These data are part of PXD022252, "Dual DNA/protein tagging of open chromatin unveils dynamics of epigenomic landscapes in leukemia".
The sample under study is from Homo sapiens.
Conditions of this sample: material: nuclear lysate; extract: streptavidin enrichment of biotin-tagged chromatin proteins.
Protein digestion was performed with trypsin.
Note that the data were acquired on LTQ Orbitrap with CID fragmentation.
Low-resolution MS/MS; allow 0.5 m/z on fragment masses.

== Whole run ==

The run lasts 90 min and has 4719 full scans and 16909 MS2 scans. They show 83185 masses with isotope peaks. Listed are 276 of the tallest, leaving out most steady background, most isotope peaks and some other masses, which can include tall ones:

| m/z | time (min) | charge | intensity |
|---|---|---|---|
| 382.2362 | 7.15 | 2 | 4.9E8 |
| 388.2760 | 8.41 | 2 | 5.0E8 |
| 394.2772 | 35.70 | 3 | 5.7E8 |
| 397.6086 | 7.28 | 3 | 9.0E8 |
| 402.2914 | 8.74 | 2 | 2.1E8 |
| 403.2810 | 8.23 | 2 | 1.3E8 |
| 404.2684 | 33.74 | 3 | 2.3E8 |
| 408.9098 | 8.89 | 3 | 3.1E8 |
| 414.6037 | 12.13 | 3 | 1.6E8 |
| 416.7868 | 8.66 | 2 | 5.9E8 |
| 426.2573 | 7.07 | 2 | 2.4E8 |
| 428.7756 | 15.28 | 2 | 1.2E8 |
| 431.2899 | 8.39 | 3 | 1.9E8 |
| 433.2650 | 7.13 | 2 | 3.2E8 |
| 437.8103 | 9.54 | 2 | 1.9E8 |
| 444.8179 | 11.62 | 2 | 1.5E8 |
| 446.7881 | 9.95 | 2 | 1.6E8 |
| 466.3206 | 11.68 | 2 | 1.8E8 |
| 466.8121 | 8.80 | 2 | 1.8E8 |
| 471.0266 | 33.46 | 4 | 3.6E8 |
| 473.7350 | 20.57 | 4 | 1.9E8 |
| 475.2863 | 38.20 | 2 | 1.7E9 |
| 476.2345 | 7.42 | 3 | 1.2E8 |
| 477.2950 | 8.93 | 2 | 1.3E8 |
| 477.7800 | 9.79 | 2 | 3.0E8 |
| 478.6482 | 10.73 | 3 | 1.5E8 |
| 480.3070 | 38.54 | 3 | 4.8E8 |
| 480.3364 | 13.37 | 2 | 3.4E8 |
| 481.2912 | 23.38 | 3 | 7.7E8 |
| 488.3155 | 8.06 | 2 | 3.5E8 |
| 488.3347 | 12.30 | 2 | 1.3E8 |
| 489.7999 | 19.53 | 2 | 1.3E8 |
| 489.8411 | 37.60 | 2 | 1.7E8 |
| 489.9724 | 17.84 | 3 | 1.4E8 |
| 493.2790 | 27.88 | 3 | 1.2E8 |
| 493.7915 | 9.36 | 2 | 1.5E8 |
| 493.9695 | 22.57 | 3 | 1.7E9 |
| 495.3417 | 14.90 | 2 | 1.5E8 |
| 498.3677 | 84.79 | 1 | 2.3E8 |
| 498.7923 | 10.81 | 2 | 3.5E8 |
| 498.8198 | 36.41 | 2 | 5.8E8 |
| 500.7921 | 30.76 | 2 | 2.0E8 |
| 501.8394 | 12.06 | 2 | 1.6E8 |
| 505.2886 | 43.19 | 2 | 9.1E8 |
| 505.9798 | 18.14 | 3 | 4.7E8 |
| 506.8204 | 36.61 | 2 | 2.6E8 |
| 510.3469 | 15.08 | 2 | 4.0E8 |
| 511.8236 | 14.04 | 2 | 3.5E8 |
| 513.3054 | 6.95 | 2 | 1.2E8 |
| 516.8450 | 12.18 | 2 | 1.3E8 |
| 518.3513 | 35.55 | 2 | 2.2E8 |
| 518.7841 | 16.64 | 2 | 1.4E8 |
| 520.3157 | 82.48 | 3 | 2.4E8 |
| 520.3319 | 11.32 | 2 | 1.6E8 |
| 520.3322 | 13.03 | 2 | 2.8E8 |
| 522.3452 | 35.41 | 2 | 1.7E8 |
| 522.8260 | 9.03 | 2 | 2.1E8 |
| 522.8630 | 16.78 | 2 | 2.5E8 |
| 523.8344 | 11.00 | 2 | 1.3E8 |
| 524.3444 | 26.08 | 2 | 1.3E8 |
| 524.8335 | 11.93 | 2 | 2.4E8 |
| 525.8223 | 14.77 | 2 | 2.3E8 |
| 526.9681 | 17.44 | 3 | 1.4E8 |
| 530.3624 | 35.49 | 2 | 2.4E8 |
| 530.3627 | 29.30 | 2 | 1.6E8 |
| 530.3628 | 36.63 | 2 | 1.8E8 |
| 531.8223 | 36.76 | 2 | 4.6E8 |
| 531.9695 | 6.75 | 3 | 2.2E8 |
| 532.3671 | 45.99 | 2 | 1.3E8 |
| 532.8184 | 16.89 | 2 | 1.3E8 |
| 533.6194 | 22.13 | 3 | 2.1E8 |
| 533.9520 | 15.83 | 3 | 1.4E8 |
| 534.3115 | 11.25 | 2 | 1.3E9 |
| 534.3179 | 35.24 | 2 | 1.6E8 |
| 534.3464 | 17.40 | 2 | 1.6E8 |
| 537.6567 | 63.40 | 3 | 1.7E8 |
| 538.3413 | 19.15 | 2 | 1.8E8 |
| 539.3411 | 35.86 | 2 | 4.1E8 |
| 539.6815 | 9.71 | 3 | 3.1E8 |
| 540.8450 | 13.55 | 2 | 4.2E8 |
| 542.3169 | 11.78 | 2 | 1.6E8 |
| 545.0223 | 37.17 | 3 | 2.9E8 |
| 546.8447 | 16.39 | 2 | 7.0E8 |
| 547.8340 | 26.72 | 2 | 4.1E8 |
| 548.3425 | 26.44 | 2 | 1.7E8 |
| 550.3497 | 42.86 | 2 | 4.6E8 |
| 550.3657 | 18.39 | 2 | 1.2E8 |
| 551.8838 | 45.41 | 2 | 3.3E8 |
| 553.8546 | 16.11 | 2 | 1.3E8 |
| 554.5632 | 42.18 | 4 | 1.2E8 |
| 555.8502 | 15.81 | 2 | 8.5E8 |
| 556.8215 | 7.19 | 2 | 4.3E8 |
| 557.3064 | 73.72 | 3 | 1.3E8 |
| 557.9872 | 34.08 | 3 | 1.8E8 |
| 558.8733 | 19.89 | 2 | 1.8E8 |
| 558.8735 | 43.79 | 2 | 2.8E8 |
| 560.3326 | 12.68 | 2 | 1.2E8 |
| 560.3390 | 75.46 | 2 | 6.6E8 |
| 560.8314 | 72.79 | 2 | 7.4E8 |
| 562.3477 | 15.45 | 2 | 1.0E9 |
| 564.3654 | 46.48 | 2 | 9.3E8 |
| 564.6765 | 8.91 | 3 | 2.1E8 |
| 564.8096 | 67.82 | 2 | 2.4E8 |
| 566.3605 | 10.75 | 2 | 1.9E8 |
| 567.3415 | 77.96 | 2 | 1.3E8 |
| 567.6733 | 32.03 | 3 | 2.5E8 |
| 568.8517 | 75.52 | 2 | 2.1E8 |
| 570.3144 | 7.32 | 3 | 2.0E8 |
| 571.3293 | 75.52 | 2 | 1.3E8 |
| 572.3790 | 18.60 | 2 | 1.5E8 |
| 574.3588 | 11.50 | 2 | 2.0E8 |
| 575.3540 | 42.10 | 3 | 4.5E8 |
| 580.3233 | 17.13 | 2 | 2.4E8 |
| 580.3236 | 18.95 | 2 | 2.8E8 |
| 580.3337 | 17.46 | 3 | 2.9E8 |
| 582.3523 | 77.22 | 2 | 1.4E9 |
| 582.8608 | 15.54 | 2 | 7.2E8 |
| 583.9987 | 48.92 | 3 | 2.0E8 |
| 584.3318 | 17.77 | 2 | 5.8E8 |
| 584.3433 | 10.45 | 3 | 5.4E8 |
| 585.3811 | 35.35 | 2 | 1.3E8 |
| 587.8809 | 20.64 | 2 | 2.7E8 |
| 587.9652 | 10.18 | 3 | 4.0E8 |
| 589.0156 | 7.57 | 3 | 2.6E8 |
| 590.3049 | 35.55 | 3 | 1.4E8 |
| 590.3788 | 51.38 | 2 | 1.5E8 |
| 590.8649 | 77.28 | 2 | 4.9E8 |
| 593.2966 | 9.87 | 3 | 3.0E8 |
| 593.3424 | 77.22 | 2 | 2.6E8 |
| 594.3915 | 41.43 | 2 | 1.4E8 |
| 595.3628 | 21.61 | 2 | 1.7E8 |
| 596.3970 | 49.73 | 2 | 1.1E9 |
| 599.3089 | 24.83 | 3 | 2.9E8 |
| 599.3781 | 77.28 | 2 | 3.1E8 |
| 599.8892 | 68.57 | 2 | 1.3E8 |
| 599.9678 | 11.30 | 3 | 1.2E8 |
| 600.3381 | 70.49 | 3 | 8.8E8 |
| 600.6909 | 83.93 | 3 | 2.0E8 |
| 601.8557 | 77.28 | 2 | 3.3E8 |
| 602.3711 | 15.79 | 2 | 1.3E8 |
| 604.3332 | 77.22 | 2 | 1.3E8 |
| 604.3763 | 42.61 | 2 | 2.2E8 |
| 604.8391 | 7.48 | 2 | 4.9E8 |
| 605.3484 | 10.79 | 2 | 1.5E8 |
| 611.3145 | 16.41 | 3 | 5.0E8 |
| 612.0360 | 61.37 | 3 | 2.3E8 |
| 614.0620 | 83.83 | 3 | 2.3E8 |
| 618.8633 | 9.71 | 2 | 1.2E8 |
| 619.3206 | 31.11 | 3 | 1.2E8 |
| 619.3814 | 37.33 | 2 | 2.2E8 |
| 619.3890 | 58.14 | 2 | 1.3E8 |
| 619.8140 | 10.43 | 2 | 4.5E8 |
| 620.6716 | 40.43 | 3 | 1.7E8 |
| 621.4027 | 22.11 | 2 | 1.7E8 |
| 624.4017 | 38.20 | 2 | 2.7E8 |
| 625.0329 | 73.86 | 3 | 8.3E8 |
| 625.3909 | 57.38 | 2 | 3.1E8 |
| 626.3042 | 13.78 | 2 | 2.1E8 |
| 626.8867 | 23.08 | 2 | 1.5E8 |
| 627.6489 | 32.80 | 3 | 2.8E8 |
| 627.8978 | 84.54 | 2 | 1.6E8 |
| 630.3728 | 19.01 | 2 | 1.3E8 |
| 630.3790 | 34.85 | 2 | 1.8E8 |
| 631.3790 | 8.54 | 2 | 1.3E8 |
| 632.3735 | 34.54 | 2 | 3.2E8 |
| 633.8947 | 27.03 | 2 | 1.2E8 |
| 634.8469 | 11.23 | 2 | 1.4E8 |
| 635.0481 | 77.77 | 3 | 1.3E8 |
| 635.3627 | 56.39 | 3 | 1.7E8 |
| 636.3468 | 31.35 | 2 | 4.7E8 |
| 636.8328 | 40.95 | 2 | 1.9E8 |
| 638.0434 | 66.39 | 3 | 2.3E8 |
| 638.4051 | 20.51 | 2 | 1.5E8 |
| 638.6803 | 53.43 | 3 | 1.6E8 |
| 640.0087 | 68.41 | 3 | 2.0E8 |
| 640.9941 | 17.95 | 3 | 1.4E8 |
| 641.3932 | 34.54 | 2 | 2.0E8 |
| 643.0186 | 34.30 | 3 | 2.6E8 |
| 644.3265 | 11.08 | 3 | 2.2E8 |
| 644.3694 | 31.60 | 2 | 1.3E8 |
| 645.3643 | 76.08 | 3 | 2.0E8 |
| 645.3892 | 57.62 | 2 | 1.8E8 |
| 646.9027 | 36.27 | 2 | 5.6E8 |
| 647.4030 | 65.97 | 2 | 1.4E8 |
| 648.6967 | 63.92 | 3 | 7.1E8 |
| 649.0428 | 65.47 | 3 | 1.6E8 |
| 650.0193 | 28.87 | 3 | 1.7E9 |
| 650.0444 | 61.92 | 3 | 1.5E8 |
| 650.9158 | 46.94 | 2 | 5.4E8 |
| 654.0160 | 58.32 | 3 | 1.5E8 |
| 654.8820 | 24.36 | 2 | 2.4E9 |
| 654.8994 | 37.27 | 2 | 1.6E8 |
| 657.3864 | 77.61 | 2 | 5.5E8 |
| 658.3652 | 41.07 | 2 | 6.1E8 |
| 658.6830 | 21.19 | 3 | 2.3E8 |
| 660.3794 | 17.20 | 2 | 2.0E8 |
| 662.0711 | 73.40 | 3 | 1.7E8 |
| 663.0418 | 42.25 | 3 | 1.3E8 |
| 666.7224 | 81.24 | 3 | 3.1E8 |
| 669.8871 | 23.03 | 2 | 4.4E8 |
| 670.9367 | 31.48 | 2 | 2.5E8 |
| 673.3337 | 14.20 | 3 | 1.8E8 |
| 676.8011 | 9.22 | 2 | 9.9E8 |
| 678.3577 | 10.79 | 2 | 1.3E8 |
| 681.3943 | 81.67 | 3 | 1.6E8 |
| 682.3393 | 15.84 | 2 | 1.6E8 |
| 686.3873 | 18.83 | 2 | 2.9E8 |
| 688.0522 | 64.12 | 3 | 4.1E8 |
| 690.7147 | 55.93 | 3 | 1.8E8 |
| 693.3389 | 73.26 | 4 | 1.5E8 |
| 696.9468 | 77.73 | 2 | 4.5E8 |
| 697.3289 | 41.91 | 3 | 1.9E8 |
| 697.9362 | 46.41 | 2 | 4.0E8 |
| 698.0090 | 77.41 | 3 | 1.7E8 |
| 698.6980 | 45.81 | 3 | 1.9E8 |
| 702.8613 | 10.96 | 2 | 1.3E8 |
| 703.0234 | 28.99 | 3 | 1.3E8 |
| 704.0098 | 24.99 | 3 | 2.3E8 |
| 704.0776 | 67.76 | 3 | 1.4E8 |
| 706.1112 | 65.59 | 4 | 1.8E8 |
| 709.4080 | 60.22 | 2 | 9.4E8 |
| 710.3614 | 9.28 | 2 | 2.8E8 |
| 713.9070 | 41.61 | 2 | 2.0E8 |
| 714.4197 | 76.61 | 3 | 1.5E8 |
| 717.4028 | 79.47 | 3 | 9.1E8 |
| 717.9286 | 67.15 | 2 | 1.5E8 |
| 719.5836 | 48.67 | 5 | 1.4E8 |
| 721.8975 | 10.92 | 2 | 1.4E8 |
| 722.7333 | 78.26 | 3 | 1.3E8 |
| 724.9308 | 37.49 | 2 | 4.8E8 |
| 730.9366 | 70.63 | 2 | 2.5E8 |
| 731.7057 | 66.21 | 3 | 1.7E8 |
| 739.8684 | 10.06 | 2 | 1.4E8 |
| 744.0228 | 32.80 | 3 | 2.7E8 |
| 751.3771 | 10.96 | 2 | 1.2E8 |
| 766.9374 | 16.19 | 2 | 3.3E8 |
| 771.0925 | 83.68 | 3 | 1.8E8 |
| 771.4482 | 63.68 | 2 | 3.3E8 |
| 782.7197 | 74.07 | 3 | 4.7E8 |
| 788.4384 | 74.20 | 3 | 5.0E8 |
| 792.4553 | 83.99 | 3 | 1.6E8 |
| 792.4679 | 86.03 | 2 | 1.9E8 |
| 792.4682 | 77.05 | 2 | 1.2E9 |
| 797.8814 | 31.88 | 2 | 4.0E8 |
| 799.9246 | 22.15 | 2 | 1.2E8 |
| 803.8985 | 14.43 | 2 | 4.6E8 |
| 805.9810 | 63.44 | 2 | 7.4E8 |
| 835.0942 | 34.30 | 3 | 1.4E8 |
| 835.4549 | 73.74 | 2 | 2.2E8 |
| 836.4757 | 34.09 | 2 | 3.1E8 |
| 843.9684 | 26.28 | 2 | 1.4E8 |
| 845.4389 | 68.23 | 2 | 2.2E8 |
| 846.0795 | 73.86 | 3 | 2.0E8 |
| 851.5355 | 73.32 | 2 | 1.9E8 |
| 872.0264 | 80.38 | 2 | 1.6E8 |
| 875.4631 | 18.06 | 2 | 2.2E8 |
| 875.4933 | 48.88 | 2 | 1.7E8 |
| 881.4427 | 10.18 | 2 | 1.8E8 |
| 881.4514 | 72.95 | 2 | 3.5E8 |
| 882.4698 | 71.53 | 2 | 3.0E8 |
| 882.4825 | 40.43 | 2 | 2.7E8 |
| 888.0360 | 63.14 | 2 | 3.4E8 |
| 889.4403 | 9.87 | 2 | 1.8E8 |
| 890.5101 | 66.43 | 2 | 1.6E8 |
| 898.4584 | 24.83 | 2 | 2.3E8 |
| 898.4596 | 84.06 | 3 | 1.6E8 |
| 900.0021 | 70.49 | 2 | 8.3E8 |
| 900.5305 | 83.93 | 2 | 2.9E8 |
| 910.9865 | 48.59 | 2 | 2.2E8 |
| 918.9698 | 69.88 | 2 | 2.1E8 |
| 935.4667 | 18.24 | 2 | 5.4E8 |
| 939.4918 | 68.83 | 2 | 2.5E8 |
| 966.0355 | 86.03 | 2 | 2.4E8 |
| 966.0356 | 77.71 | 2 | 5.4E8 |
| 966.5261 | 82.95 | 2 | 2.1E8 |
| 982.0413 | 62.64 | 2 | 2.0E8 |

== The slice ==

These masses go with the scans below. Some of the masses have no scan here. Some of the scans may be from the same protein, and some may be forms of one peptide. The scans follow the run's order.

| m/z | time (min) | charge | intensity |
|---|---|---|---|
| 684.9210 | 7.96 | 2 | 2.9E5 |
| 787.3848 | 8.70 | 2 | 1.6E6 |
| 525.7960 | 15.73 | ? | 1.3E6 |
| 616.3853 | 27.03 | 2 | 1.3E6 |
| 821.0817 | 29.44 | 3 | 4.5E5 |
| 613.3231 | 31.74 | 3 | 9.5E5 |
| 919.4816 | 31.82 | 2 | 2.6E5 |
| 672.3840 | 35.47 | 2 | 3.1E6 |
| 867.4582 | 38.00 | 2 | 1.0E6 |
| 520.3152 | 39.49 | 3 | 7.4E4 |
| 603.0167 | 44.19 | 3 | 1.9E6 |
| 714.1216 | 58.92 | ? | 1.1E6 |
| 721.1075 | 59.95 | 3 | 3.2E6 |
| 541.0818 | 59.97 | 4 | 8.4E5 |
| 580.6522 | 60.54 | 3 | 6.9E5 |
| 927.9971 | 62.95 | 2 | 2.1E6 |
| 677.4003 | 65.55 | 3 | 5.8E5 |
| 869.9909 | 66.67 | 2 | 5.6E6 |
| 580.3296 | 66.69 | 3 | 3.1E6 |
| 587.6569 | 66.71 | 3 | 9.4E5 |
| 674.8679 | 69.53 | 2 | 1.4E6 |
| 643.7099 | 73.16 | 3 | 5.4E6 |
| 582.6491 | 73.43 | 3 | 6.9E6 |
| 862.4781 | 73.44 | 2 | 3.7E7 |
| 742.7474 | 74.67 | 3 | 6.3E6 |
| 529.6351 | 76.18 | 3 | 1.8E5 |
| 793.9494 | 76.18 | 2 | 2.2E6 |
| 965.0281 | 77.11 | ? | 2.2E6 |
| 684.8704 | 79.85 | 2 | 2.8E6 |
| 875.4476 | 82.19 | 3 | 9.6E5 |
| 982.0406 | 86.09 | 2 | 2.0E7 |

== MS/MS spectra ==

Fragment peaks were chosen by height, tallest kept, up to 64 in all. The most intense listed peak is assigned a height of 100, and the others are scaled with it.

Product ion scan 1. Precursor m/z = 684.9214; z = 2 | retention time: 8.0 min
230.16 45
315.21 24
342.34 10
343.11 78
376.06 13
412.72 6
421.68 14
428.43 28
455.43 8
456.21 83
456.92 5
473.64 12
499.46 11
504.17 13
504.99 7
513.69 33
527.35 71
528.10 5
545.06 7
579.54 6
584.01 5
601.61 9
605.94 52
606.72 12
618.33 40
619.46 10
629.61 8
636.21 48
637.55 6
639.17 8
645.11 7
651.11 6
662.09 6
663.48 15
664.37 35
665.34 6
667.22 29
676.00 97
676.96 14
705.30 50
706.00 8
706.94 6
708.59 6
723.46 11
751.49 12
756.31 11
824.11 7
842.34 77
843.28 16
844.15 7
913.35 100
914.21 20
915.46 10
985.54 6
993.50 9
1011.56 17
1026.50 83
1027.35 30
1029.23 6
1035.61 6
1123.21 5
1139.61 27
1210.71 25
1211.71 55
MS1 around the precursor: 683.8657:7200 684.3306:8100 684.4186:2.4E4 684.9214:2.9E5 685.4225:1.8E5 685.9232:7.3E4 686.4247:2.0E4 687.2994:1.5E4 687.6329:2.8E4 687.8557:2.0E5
Assignment: (tmt)-IIAHSNQK(tmt)
Match confidence: 0.99
Protein: Chromodomain-helicase-DNA-binding protein 1 (CHD1, O14646)
Peaks accounted for: y6 913.35; p-H2O²⁺ 676.00; y7 1026.50; b2 456.21; b1 343.11; y5 842.34; b3 527.35; y4 705.30; y3 618.33; b4 664.37; y7²⁺ 513.69; y7+i 1027.35; a1 315.21; y6+i 914.21; y5+i 843.28; y5²⁺ 421.68; y1 or b5²⁺ 376.06; y2 504.17; b5 751.49; y3+i 619.46; b7 993.50; b4+i 665.34; y5-H2O²⁺ 412.72

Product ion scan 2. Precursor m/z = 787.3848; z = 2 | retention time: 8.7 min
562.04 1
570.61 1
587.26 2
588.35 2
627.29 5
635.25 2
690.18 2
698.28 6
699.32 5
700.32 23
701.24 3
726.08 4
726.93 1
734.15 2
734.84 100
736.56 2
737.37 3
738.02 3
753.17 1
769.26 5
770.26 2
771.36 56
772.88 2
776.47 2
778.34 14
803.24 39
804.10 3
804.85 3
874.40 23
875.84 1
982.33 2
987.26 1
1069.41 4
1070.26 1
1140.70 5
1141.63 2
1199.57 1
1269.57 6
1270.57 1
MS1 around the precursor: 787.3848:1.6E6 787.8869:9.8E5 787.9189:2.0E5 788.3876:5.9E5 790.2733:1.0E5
Assignment: (tmt)-NQDLAPNSAEQAS
Match confidence: 0.99
Protein: Interleukin enhancer-binding factor 2 (ILF2, Q12905)
Peaks accounted for: b5 771.36; y8 803.24; b4 700.32; y9 874.40; p-H2O²⁺ 778.34; b10 1269.57; b9 1140.70; b8 1069.41; b4+i 701.24; y8+i 804.10; b9+i 1141.63; b10+i 1270.57; b8+i 1070.26

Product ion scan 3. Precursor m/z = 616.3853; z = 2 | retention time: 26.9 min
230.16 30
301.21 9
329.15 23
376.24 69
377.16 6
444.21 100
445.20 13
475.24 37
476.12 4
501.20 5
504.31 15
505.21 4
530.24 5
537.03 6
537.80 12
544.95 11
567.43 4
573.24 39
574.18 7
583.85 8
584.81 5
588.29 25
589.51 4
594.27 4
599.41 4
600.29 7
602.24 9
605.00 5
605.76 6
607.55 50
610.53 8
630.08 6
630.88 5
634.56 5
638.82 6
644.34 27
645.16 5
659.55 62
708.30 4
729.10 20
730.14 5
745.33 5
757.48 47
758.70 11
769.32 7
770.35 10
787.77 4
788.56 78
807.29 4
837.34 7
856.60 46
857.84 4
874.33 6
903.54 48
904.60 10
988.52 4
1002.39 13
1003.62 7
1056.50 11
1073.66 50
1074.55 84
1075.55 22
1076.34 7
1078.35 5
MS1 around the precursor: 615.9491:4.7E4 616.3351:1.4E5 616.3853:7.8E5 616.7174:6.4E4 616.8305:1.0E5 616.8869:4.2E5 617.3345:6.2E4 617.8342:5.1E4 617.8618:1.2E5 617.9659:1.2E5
Assignment: (tmt)-VDEALVK(tmt)
Match confidence: 0.50
Next best: (tmt)-VDEAIVK(tmt) (0.50)
These differ only by I and L, which have the same mass.
Protein: Mediator of RNA polymerase II transcription subunit 13 (MED13, Q9UHV7) (or a close relative)
Peaks accounted for, assuming the first: b2 444.21; y5 788.56; y1 376.24; y4 659.55; p-H2O²⁺ 607.55; y6 903.54; b5 757.48; b6 856.60; b3 573.24; y2 475.24; b4 644.34; y3 588.29; b1 329.15; b2+i 445.20; y6+i 904.60; y5-H2O 770.35; a1 301.21; b3+i 574.18; y1+i 377.16; b4+i 645.16; y2+i 476.12

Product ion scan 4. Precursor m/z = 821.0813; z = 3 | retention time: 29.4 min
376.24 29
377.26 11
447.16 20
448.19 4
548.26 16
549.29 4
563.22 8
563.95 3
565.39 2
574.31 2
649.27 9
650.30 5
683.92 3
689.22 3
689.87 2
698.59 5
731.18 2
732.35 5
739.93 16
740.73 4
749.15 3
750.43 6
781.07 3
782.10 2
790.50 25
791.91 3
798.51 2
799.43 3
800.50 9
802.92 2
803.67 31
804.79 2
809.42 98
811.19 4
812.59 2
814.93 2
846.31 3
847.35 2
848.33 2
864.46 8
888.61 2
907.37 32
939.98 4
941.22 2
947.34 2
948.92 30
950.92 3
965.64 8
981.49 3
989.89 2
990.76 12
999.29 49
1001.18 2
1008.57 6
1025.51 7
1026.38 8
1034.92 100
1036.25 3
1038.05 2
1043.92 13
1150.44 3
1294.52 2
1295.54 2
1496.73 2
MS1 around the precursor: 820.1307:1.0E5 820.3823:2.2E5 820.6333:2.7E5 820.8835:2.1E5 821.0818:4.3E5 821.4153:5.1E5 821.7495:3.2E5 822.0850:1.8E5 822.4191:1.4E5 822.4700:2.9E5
Assignment: (tmt)-FSVPDSESSETTTNTTTAK(tmt)
Match confidence: 0.99
Protein: Protein phosphatase 1 regulatory subunit 12B (PPP1R12B, O60237)
Peaks accounted for: y17²⁺ or b17-H2O²⁺ 999.29; b15²⁺ 907.37; y1 376.24; b13-H2O²⁺ 790.50; y2 447.16; y3 548.26; b12-H2O²⁺ 739.93; b18²⁺ 1043.92; y17-H2O²⁺ or y17-NH3²⁺ 990.76; y4 or y10²⁺ 649.27; y13²⁺ 800.50; y6 864.46; b3 563.22; y7 965.64; y5 750.43; y5-H2O 732.35; y3+i 549.29; y2+i 448.19; b13²⁺ 799.43; b10 1294.52; b12 1496.73; b10+i 1295.54

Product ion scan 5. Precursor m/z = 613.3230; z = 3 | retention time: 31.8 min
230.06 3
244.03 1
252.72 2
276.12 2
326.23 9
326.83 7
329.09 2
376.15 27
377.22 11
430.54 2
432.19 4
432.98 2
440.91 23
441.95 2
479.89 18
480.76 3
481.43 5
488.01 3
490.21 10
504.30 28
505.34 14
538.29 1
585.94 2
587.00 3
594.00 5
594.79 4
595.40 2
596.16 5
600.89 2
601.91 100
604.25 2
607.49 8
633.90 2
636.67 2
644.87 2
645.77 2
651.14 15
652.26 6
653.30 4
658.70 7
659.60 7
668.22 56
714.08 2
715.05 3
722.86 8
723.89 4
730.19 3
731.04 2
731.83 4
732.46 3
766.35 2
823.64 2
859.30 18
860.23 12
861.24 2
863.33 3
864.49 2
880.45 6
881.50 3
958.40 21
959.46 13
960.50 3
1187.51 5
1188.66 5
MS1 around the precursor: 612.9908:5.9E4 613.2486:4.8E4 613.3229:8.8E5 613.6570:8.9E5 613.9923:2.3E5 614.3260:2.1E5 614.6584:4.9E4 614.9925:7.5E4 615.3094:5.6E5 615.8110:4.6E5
Assignment: (tmt)-ELEEEVNN(deam)FQK(tmt)
Match confidence: 0.85
Next best: (tmt)-ELEEEVN(deam)NFQK(tmt) (0.10)
The site of the modification is ambiguous.
Protein: Septin-11 (SEPTIN11, Q9NVA2)
Peaks accounted for, assuming the first: b9²⁺ 668.22; y2 504.30; y1 376.15; y5²⁺ 440.91; b6 958.40; b6²⁺ 479.89; b5 859.30; y3 651.14; b6+i 959.46; b5+i 860.23; y6²⁺ 490.21; y3²⁺ 326.23; p-H2O³⁺ 607.49; b10-H2O²⁺ 722.86; b9-H2O²⁺ 658.70; y5 880.45; y3+i 652.26; b8 1187.51; y5+i 881.50; y5-NH3 863.33; b4 730.19; y2²⁺ 252.72; y4 766.35

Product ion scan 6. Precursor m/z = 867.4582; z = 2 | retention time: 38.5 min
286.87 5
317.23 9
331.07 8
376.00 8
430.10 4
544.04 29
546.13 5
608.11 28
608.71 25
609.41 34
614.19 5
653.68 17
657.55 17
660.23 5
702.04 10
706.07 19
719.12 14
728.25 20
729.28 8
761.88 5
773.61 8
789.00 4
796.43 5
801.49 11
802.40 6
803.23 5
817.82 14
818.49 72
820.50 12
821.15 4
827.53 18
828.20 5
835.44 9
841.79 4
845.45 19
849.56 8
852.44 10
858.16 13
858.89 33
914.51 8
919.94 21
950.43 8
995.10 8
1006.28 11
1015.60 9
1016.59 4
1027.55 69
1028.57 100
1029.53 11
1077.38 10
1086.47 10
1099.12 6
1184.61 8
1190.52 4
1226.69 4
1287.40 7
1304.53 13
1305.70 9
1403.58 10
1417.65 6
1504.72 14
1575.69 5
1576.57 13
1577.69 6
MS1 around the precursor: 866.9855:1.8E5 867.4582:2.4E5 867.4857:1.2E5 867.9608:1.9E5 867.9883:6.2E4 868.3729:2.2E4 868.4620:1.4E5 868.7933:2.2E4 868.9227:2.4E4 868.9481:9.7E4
Assignment: (tmt)-SINLAWTAGSNNTR
Match confidence: 0.99
Protein: Non-selective voltage-gated ion channel VDAC3 (VDAC3, Q9Y277)
Peaks accounted for: b3 544.04; b5 728.25; y7 719.12; y12 1304.53; p-H2O²⁺ 858.16; y9 1006.28; y10 1077.38; b8 1086.47; b7 1015.60; y12+i 1305.70; b1 317.23; b5+i 729.28; b6 914.51; y12-NH3 1287.40; y13 1417.65; b7+i 1016.59; b2 430.10; y11 1190.52

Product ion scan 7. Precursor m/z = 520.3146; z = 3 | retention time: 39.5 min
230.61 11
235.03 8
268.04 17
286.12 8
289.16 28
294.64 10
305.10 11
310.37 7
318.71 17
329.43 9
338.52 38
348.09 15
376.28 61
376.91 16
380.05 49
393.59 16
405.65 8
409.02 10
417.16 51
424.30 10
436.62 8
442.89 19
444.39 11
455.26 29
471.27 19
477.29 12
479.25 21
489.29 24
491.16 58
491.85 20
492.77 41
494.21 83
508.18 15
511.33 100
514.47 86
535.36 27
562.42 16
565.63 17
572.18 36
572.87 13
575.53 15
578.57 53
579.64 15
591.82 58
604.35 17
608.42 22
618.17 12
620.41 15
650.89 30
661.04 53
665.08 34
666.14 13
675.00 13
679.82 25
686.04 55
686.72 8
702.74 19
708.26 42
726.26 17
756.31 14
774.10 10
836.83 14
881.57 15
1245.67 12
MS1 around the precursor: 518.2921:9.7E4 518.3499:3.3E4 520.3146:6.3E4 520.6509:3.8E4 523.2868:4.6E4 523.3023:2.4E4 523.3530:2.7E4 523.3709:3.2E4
Assignment: unidentified

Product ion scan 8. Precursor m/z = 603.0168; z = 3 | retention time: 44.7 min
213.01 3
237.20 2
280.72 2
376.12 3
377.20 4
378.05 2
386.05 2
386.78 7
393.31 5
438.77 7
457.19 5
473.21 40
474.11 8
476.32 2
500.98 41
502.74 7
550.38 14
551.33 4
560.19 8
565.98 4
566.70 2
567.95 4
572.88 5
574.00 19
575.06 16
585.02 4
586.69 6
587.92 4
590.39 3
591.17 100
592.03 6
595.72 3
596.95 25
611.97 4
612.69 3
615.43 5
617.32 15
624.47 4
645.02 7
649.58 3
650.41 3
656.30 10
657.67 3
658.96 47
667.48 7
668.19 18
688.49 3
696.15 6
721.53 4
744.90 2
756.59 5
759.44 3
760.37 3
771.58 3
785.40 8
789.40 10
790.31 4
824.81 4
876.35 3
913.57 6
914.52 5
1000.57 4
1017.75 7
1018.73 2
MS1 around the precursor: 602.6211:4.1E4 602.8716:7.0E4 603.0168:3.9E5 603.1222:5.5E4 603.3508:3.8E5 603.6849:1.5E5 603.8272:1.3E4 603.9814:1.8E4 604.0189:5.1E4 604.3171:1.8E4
Assignment: unknown

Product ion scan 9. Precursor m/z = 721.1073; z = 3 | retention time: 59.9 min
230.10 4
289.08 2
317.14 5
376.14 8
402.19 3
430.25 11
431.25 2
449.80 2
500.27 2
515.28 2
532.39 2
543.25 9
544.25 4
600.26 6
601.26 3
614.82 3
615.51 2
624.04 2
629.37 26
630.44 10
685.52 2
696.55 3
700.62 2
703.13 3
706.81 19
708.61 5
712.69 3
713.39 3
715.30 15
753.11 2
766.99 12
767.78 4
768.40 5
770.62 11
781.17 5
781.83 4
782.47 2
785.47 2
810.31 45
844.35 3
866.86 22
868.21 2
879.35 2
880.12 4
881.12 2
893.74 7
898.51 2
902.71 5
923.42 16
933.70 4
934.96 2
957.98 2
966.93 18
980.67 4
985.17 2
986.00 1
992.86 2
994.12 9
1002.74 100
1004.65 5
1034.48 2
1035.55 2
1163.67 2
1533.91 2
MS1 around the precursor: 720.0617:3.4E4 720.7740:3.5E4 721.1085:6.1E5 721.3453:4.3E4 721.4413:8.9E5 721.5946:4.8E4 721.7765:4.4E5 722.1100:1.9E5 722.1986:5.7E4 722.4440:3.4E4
Assignment: (tmt)-SLIGLGYTQTLRPGVK(tmt)
Match confidence: 0.99
Protein: Non-selective voltage-gated ion channel VDAC3 (VDAC3, Q9Y277)
Peaks accounted for: y13²⁺ 810.31; y4 629.37; y14²⁺ 866.86; y15²⁺ 923.42; p-H2O³⁺ 715.30; b12²⁺ 766.99; b2 430.25; b6 770.62; y4+i 630.44; b3 543.25; y1 376.14; b15²⁺ 893.74; b4 600.26; y5-NH3 768.40; b1 317.14; b7 933.70; b3+i 544.25; y10²⁺ 696.55; a2 402.19; y9²⁺ 614.82; b5 713.39; b4+i 601.26; y6 898.51; b2+i 431.25; b8 1034.48; b8+i 1035.55

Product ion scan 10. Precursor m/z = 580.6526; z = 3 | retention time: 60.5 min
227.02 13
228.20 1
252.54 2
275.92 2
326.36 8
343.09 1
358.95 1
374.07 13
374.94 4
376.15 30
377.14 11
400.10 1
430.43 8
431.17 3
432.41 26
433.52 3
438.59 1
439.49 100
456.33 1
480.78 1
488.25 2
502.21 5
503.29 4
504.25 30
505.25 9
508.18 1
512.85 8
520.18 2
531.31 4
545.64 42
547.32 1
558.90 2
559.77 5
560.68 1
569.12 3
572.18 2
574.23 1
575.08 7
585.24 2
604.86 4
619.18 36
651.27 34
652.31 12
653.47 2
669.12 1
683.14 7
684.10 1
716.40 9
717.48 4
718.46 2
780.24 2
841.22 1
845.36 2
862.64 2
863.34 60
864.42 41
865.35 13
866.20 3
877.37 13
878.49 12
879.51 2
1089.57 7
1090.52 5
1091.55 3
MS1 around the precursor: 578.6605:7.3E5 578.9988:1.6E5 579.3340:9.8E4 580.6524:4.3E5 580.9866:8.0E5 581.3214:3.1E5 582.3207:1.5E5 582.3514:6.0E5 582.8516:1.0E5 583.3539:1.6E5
Assignment: (tmt)-IIEMM(ox)PEFQK(tmt)
Match confidence: 0.98
Protein: Cytosolic 5'-nucleotidase 3A (NT5C3A, Q9H0P0)
Peaks accounted for: y5²⁺ 439.49; b5 863.34; b7²⁺ 545.64; b5+i 864.42; b8²⁺ 619.18; y3 651.27; y2 504.25; y1 376.15; b5²⁺ 432.41; y5 877.37; y3+i 652.31; y1+i 377.14; b4 716.40; y2+i 505.25; y6²⁺ 512.85; b7 1089.57; b7+i 1090.52; b4+i 717.48; y4 780.24; b3 585.24

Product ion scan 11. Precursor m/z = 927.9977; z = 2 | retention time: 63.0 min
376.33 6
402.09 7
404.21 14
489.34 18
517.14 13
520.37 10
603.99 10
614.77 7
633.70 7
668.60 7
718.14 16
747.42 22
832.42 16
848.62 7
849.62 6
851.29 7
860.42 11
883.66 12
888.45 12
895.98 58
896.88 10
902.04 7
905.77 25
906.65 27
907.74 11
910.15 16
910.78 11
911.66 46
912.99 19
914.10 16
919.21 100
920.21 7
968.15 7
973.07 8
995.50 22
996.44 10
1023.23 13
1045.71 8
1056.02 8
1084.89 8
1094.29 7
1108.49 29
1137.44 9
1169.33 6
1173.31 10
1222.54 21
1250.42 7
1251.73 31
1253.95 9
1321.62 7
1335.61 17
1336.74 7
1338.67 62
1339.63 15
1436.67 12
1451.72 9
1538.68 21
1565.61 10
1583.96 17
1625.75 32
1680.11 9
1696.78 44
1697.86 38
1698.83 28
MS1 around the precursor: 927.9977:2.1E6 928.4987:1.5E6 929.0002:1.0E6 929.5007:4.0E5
Assignment: (tmt)-SSISNNYLNLTFPR
Match confidence: 0.99
Protein: [F-actin]-monooxygenase MICAL2 (MICAL2, O94851)
Peaks accounted for: p-H2O²⁺ 919.21; y11 1338.67; y10 1251.73; b8 1108.49; b7 995.50; y6 747.42; y13 1538.68; b9 1222.54; a3 489.34; b12 1583.96; b10 1335.61; b6 832.42; y11+i 1339.63; b2 404.21; b3 517.14; b11 1436.67; y7 860.42; y4 520.37; b7+i 996.44; y12 1451.72; y9 1137.44; y3-NH3 402.09; b10+i 1336.74; y11-NH3 1321.62; a2 376.33

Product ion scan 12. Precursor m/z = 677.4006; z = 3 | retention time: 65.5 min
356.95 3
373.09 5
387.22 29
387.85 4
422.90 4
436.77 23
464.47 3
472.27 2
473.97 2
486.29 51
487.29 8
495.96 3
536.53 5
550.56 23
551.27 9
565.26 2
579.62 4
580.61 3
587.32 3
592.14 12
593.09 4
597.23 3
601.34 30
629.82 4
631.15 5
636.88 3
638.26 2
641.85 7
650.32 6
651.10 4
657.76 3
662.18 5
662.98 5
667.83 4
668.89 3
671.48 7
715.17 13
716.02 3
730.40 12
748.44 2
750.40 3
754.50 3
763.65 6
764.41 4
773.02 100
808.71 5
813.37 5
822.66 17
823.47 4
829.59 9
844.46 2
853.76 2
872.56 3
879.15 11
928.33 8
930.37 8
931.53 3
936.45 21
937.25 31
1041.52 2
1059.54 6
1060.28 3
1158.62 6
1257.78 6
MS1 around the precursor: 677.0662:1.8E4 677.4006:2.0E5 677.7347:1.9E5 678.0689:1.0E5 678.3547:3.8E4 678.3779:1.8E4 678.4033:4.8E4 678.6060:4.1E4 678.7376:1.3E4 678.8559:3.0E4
Assignment: (tmt)-K(tmt)GEVVETVEDVIVR
Match confidence: 0.99
Protein: Bromodomain-containing protein 8 (BRD8, Q9H0E9)
Peaks accounted for: b10²⁺ 773.02; y4 486.29; y5 601.34; y3 387.22; b4²⁺ 436.77; b11²⁺ 822.66; b9²⁺ 715.17; y6 730.40; b12²⁺ 879.15; y7 829.59; b6²⁺ 551.27; y4+i 487.29; b13²⁺ 928.33; y10 1158.62; y9 1059.54; y11 1257.78; b1 587.32; b4 872.56; y9-H2O 1041.52

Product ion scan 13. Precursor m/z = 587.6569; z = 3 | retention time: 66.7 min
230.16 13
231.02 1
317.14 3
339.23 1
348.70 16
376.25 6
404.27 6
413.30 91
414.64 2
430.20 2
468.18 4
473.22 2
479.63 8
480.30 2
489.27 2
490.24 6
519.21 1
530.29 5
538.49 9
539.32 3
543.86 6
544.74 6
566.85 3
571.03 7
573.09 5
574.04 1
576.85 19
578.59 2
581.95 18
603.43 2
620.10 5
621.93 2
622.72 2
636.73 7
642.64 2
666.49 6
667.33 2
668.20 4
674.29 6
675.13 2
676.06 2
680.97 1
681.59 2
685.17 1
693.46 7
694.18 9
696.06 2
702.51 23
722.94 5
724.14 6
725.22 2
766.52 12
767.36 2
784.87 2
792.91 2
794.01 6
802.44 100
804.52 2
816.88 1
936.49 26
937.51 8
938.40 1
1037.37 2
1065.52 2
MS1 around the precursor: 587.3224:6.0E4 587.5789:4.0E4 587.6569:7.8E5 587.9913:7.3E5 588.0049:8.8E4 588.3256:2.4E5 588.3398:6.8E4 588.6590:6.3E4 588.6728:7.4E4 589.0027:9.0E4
Assignment: none found

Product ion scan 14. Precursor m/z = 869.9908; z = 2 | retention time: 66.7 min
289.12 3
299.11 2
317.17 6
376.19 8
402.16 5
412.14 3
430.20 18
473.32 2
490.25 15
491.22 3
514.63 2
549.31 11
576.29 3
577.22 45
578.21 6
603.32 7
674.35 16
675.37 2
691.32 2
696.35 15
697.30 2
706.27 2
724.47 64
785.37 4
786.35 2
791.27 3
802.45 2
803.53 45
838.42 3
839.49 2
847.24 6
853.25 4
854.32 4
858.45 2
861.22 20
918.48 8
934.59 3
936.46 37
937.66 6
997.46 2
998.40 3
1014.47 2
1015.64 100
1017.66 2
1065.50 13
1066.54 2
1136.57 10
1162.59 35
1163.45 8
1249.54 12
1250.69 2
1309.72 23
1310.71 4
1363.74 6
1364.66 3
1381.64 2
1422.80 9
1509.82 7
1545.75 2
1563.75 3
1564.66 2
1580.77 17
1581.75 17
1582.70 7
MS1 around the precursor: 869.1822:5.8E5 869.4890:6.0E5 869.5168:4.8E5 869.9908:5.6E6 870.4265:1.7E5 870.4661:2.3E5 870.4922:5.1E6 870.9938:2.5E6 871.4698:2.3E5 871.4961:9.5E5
Assignment: (tmt)-SLFFPDEAINK(tmt)
Match confidence: 0.99
Protein: Glutamate--cysteine ligase catalytic subunit (GCLC, P48506)
Peaks accounted for: y7 1015.64; b4 724.47; b3 577.22; y5 803.53; b6 936.46; y8 1162.59; y9 1309.72; p-H2O²⁺ 861.22; b2 430.20; y4 674.35; y2 490.25; a4 696.35; b7 1065.50; b9 1249.54; a3 549.31; b8 1136.57; y10 1422.80; y8+i 1163.45; y1 376.19; y3 603.32; b1 317.17; b10 1363.74; b3+i 578.21; y9+i 1310.71; y5-H2O 785.37; y7-NH3 998.40; a1 289.12; y2+i 491.22; b2-H2O 412.14; b10+i 1364.66; y4+i 675.37; b9+i 1250.69; b7+i 1066.54; b4-H2O 706.27; y7-H2O 997.46

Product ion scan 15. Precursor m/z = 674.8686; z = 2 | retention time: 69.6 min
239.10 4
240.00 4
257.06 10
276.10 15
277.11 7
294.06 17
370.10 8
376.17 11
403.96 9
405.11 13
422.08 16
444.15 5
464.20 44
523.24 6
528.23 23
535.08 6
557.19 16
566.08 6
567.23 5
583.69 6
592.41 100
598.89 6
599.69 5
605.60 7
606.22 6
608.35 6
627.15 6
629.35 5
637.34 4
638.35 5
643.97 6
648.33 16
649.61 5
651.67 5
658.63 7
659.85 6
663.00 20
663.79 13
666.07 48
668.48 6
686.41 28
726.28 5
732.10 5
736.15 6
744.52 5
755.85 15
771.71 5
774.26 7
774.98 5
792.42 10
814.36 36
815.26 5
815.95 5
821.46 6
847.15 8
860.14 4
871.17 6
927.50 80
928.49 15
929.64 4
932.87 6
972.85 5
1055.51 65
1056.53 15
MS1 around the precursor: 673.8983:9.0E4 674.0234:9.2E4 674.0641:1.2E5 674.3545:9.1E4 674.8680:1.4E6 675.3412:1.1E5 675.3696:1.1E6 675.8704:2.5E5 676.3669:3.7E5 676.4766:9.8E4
Assignment: (tmt)-DVLEQIQQF
Match confidence: 0.99
Protein: Bromodomain-containing protein 8 (BRD8, Q9H0E9)
Peaks accounted for: b6 927.50; b7 1055.51; p-H2O²⁺ 666.07; b5 814.36; b4 686.41; y5 663.00; y2 294.06; y3 422.08; b3 557.19; y2-H2O 276.10; b7+i 1056.53; b6+i 928.49; y3-NH3 405.11; y6 792.42; y6-H2O 774.26; y4 535.08; b5+i 815.26; b2 444.15

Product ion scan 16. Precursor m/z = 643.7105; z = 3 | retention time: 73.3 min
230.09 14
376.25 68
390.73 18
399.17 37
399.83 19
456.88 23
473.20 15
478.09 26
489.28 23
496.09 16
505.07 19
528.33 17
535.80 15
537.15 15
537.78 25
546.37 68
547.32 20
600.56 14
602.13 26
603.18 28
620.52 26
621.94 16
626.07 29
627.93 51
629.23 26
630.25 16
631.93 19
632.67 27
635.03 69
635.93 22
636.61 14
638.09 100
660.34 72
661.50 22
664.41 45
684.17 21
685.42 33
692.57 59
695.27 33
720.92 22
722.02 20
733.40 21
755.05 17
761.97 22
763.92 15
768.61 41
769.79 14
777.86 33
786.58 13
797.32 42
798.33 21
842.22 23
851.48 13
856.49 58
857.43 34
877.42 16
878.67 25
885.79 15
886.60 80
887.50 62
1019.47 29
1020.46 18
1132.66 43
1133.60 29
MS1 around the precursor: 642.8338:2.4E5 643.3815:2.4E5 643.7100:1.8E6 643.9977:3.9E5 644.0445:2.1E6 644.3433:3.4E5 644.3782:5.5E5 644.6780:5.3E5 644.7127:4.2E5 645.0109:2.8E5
Assignment: (tmt)-DVAILDYIHNGLK(tmt)
Match confidence: 0.95
Protein: Ubiquitin carboxyl-terminal hydrolase 38 (USP38, Q8NB14)
Peaks accounted for: y4 660.34; y3 546.37; y1 376.25; b10²⁺ 692.57; b6 856.49; b8 1132.66; y5 797.32; b12-H2O²⁺ 768.61; y5²⁺ 399.17; b6+i 857.43; b12²⁺ 777.86; b7 1019.47; b8+i 1133.60; y7²⁺ 537.78; y2 489.28; y4+i 661.50; b11²⁺ 720.92; y5+i 798.33; y3+i 547.32; b7+i 1020.46; y3-H2O 528.33

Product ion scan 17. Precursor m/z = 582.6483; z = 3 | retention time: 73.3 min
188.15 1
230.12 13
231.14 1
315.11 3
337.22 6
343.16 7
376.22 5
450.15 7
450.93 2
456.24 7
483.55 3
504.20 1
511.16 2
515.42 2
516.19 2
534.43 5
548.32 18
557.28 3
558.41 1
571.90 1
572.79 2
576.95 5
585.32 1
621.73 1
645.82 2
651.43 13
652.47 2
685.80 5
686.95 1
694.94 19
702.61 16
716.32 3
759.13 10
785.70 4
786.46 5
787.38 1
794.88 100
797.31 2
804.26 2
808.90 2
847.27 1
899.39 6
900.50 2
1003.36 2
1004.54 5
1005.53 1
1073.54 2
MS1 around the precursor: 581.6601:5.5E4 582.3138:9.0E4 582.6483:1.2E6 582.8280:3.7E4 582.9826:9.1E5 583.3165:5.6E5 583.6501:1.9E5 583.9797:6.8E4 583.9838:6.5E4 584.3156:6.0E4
Relative to scan 10, this peptide measures about 5.99 Da heavier. Shared peaks include that scan's b3, b4, y1 and y3. Moved by the same mass, divided by the ion's charge: scan 10's b7²⁺ to 548.32, y6²⁺ to 516.19.
Assignment: (tmt)-IIEMMPEFQK(tmt) plus a sodium ion in place of a proton (+21.982 Da), site not determined
Match confidence: 0.90
Protein: Cytosolic 5'-nucleotidase 3A (NT5C3A, Q9H0P0)
Peaks accounted for: b7²⁺ 548.32; y9²⁺ 702.61; y3 651.43; y5²⁺ 450.15; b2 456.24; b1 343.16; y5 899.39; b9²⁺ 685.80; y1 376.22; a3 557.28; b4 716.32; a1 315.11; y6²⁺ 516.19; y3+i 652.47; y5+i 900.50; b3 585.32

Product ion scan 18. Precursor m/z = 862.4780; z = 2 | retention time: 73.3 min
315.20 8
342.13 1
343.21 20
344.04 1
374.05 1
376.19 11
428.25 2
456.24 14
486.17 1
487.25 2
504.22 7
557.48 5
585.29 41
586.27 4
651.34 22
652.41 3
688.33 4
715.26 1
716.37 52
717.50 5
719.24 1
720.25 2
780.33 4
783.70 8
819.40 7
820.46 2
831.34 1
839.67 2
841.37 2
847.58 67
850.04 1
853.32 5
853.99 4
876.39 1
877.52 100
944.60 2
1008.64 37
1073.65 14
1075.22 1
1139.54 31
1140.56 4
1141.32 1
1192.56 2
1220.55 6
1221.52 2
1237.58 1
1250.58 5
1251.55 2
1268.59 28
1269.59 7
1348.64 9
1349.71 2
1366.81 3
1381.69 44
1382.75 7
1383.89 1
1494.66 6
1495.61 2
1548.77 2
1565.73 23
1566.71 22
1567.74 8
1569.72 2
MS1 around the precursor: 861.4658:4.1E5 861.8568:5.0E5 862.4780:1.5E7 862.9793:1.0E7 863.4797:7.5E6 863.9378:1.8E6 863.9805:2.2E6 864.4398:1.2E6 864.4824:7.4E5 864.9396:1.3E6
Against scan 10, the neutral mass is about 15.99 Da lighter. Shared peaks include that scan's b3, b4, y1, y2, y3, y4 and y5. Moved by the same mass: scan 10's b5 to 847.58, b7 to 1073.65.
Assignment: (tmt)-IIEMMPEFQK(tmt)
Match confidence: 0.99
Protein: Cytosolic 5'-nucleotidase 3A (NT5C3A, Q9H0P0)
Peaks accounted for: y5 877.52; b5 847.58; b4 716.37; y9 1381.69; b3 585.29; y6 1008.64; y7 1139.54; y8 1268.59; y3 651.34; b1 343.21; b7 1073.65; b2 456.24; y1 376.19; b9 1348.64; a1 315.20; y9+i 1382.75; a5 819.40; y8+i 1269.59; y2 504.22; b8 1220.55; b4+i 717.50; a3 557.48; p-H2O²⁺ 853.32; y8-H2O 1250.58; b3+i 586.27; y7+i 1140.56; a4 688.33; y4 780.33; y3+i 652.41; y2-NH3 487.25; b8+i 1221.52; b9+i 1349.71

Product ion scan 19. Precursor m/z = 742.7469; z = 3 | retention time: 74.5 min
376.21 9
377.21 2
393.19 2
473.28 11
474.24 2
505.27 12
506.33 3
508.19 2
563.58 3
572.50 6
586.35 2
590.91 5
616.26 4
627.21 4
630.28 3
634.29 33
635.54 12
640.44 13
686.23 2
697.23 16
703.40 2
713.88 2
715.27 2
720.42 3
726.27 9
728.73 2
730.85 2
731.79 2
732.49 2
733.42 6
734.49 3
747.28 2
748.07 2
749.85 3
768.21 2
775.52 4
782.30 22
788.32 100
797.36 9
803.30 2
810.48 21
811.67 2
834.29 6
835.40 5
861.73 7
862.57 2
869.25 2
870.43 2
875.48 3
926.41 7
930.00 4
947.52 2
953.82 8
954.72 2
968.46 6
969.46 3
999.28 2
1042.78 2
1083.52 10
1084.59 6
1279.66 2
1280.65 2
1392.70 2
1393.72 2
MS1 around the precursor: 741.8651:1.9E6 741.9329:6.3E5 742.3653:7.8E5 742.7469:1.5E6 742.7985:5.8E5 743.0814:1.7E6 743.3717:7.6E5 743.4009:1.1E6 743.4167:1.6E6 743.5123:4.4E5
Assignment: (tmt)-YYAIEVDPVLTVEEK(tmt)
Match confidence: 0.99
Protein: Cytosolic 5'-nucleotidase 3A (NT5C3A, Q9H0P0)
Peaks accounted for: b12-H2O²⁺ 788.32; y3 634.29; b10²⁺ 697.23; b9²⁺ 640.44; y2 505.27; b7 1083.52; y1 376.21; b12²⁺ 797.36; y5 834.29; b6 968.46; y8²⁺ 572.50; y4 733.42; b7+i 1084.59; b8²⁺ 590.91; y3-H2O 616.26; b3 627.21; y4+i 734.49; b6+i 969.46; y2+i 506.33; y1+i 377.21; y4-H2O 715.27; b11²⁺ 747.28; b1 393.19; b9 1279.66; y6 947.52; b10 1392.70; b10+i 1393.72

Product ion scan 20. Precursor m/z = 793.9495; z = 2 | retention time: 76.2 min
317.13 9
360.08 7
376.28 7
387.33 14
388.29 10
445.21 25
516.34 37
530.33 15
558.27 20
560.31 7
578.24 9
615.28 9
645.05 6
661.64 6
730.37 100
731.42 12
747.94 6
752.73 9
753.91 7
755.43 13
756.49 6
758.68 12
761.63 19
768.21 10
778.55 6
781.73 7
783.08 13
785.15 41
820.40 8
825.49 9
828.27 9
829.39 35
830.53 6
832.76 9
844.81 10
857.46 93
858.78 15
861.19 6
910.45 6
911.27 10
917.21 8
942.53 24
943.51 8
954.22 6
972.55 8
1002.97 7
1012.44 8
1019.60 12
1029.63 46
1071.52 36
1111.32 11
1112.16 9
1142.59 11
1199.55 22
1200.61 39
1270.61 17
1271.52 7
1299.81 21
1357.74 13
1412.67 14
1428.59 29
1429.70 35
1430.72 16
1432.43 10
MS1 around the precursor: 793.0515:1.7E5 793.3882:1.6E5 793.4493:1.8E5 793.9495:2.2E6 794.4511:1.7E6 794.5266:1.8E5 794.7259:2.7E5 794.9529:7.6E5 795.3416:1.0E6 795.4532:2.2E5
Assignment: (tmt)-SAGIGDVLEEVIR
Match confidence: 0.99
Protein: Cytosolic 5'-nucleotidase 3A (NT5C3A, Q9H0P0)
Peaks accounted for: b6 730.37; y7 857.46; y9 1029.63; p-H2O²⁺ 785.15; b10 1200.61; y4 516.34; b9 1071.52; b7 829.39; b3 445.21; b8 942.53; y11 1199.55; b4 558.27; y12 1270.61; a4 530.33; y3 387.33; b12 1412.67; b6+i 731.42; y10 1142.59; b5 615.28; b1 317.13; y9-NH3 1012.44; b8+i 943.51; y8 972.55; a2 360.08; y12+i 1271.52; b7+i 830.53

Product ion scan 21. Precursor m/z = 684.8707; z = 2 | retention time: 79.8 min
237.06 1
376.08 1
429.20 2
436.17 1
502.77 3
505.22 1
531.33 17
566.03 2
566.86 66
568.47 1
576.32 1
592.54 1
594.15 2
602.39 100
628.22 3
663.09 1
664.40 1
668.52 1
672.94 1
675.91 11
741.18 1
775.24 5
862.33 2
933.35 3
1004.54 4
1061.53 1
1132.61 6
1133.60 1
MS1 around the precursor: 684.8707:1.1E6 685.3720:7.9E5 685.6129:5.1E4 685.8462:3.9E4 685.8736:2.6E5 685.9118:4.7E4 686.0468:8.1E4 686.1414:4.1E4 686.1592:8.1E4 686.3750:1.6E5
Assignment: (tmt)-VGEIFSAAGAAF
Match confidence: 0.90
Protein: BPTF-associated chromatin complex component 1 (BACC1, Q8IXM2)
Peaks accounted for: b9²⁺ 531.33; p-H2O²⁺ 675.91; b10 1132.61; b5 775.24; b8 1004.54; b7 933.35; b4 628.22; b6 862.33; b10+i 1133.60

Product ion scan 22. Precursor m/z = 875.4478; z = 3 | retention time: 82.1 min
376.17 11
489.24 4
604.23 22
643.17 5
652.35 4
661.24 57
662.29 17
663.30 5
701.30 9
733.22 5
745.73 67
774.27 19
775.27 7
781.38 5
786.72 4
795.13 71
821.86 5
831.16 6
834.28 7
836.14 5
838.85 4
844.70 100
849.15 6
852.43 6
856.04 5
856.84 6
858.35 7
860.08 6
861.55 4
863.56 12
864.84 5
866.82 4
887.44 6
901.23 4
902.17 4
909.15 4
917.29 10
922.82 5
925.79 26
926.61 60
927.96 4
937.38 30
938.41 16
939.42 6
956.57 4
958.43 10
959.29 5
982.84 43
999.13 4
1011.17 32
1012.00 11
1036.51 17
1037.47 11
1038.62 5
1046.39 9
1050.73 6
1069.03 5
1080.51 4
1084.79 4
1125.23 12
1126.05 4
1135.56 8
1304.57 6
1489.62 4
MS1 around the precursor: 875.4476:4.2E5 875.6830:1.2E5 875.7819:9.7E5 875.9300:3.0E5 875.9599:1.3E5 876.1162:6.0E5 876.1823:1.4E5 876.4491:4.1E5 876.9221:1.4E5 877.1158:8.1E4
Assignment: (tmt)-EIQTWASQMNAVVYLGDINSR
Match confidence: 0.99
Protein: Chromodomain-helicase-DNA-binding protein 1 (CHD1, O14646)
Peaks accounted for: b13²⁺ 844.70; b12²⁺ 795.13; b11²⁺ 745.73; y6 661.24; b15²⁺ 982.84; b16²⁺ 1011.17; y8 937.38; b14²⁺ 925.79; y5 604.23; y7 774.27; y9 1036.51; y6+i 662.29; y8+i 938.41; b18²⁺ 1125.23; y9+i 1037.47; y3 376.17; b14-H2O²⁺ or b14-NH3²⁺ 917.29; b6 958.43; b4 701.30; y10 1135.56; y7+i 775.27; b5 887.44; b9 1304.57; y14-H2O²⁺ 781.38; b6+i 959.29; y6-H2O 643.17; y4 489.24; b11 1489.62

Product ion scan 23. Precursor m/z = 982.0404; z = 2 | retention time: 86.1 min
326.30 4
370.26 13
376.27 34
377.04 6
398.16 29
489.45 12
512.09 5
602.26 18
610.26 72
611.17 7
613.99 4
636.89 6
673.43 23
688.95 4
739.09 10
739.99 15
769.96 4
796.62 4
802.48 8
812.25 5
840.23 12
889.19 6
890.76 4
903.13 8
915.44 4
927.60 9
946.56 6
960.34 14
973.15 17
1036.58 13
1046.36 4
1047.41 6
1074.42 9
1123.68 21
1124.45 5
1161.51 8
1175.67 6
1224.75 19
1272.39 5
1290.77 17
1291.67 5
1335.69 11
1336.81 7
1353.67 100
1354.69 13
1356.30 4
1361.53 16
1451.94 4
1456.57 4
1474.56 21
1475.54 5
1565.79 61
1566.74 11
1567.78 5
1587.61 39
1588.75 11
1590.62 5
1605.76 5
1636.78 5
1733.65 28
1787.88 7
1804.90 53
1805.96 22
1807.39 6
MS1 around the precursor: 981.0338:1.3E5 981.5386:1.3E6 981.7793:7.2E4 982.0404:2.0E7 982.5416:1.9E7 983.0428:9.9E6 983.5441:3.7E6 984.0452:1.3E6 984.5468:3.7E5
Assignment: (tmt)-PAPDETSFSEALLK(tmt)
Match confidence: 0.99
Protein: Interleukin enhancer-binding factor 2 (ILF2, Q12905)
Peaks accounted for: y10 1353.67; b4 610.26; y12 1565.79; b13 1587.61; y1 376.27; b2 398.16; y4 673.43; b12 1474.56; y8 1123.68; y9 1224.75; y3 602.26; b10 1290.77; p-H2O²⁺ 973.15; b11 1361.53; y7 1036.58; a2 370.26; y10+i 1354.69; b6 840.23; y2 489.45; b13+i 1588.75; y12+i 1566.74; y10-H2O 1335.69; b5 739.09; b7 927.60; b8 1074.42; b9 1161.51; y5 802.48; b4+i 611.17; b10+i 1291.67; y13 1636.78; b12+i 1475.54; a6 812.25; b10-H2O 1272.39; b12-H2O 1456.57

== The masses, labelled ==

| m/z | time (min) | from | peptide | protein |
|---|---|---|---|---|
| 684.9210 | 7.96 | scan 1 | (tmt)-IIAHSNQK(tmt) | CHD1 |
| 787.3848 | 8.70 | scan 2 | (tmt)-NQDLAPNSAEQAS | ILF2 |
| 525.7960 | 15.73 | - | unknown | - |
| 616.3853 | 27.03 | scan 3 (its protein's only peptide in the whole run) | (tmt)-VDEALVK(tmt) (I or L uncertain) | MED13 (or a close relative) (rests on one peptide) |
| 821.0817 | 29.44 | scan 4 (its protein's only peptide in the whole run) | (tmt)-FSVPDSESSETTTNTTTAK(tmt) | PPP1R12B (rests on one peptide) |
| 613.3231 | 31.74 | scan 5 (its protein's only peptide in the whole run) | (tmt)-ELEEEVNN(deam)FQK(tmt) (site uncertain) | SEPTIN11 (rests on one peptide) |
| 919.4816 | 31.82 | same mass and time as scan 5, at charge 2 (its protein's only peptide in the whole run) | (tmt)-ELEEEVNN(deam)FQK(tmt) (site uncertain) | SEPTIN11 (rests on one peptide) |
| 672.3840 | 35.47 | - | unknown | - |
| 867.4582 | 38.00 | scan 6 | (tmt)-SINLAWTAGSNNTR | VDAC3 |
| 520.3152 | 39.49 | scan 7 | unknown | - |
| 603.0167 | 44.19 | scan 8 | unknown | - |
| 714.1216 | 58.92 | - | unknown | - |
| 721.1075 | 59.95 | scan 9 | (tmt)-SLIGLGYTQTLRPGVK(tmt) | VDAC3 |
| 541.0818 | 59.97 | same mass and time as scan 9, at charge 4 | (tmt)-SLIGLGYTQTLRPGVK(tmt) | VDAC3 |
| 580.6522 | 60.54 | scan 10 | (tmt)-IIEMM(ox)PEFQK(tmt) | NT5C3A |
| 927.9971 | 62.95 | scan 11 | (tmt)-SSISNNYLNLTFPR | MICAL2 |
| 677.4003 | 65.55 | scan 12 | (tmt)-K(tmt)GEVVETVEDVIVR | BRD8 |
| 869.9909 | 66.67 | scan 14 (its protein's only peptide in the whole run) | (tmt)-SLFFPDEAINK(tmt) | GCLC (rests on one peptide) |
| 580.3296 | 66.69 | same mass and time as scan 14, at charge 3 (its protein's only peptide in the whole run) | (tmt)-SLFFPDEAINK(tmt) | GCLC (rests on one peptide) |
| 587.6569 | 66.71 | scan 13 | unknown | - |
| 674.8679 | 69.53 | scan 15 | (tmt)-DVLEQIQQF | BRD8 |
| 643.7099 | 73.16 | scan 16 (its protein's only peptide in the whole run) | (tmt)-DVAILDYIHNGLK(tmt) | USP38 (rests on one peptide) |
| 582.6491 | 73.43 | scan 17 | (tmt)-IIEMMPEFQK(tmt) with a sodium ion in place of a proton (+21.982 Da); the site is not settled | NT5C3A |
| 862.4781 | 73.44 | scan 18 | (tmt)-IIEMMPEFQK(tmt) | NT5C3A |
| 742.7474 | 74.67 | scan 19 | (tmt)-YYAIEVDPVLTVEEK(tmt) | NT5C3A |
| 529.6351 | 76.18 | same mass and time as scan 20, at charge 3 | (tmt)-SAGIGDVLEEVIR | NT5C3A |
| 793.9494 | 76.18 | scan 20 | (tmt)-SAGIGDVLEEVIR | NT5C3A |
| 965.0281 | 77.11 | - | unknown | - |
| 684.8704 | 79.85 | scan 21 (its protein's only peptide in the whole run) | (tmt)-VGEIFSAAGAAF | BACC1 (rests on one peptide) |
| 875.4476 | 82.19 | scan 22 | (tmt)-EIQTWASQMNAVVYLGDINSR | CHD1 |
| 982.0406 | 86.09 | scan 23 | (tmt)-PAPDETSFSEALLK(tmt) | ILF2 |

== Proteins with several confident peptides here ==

- Scans 1 and 22: 2 peptides of Chromodomain-helicase-DNA-binding protein 1 (CHD1, O14646). These scans cover residues 394-401 and 548-568 of its 1710 residues.
- Scans 2 and 23: 2 peptides of Interleukin enhancer-binding factor 2 (ILF2, Q12905). These scans cover residues 46-59 and 61-73 of its 390 residues.
- Scans 6 and 9: 2 peptides of Non-selective voltage-gated ion channel VDAC3 (VDAC3, Q9Y277). These scans cover residues 205-218 and 241-256 of its 283 residues.
- Scans 10, 17, 18, 19 and 20: 3 peptides of Cytosolic 5'-nucleotidase 3A (NT5C3A, Q9H0P0). These scans cover residues 48-57, 131-145 and 203-215 of its 336 residues.
- Scans 12 and 15: 2 peptides of Bromodomain-containing protein 8 (BRD8, Q9H0E9). These scans cover residues 85-98 and 803-811 of its 1235 residues.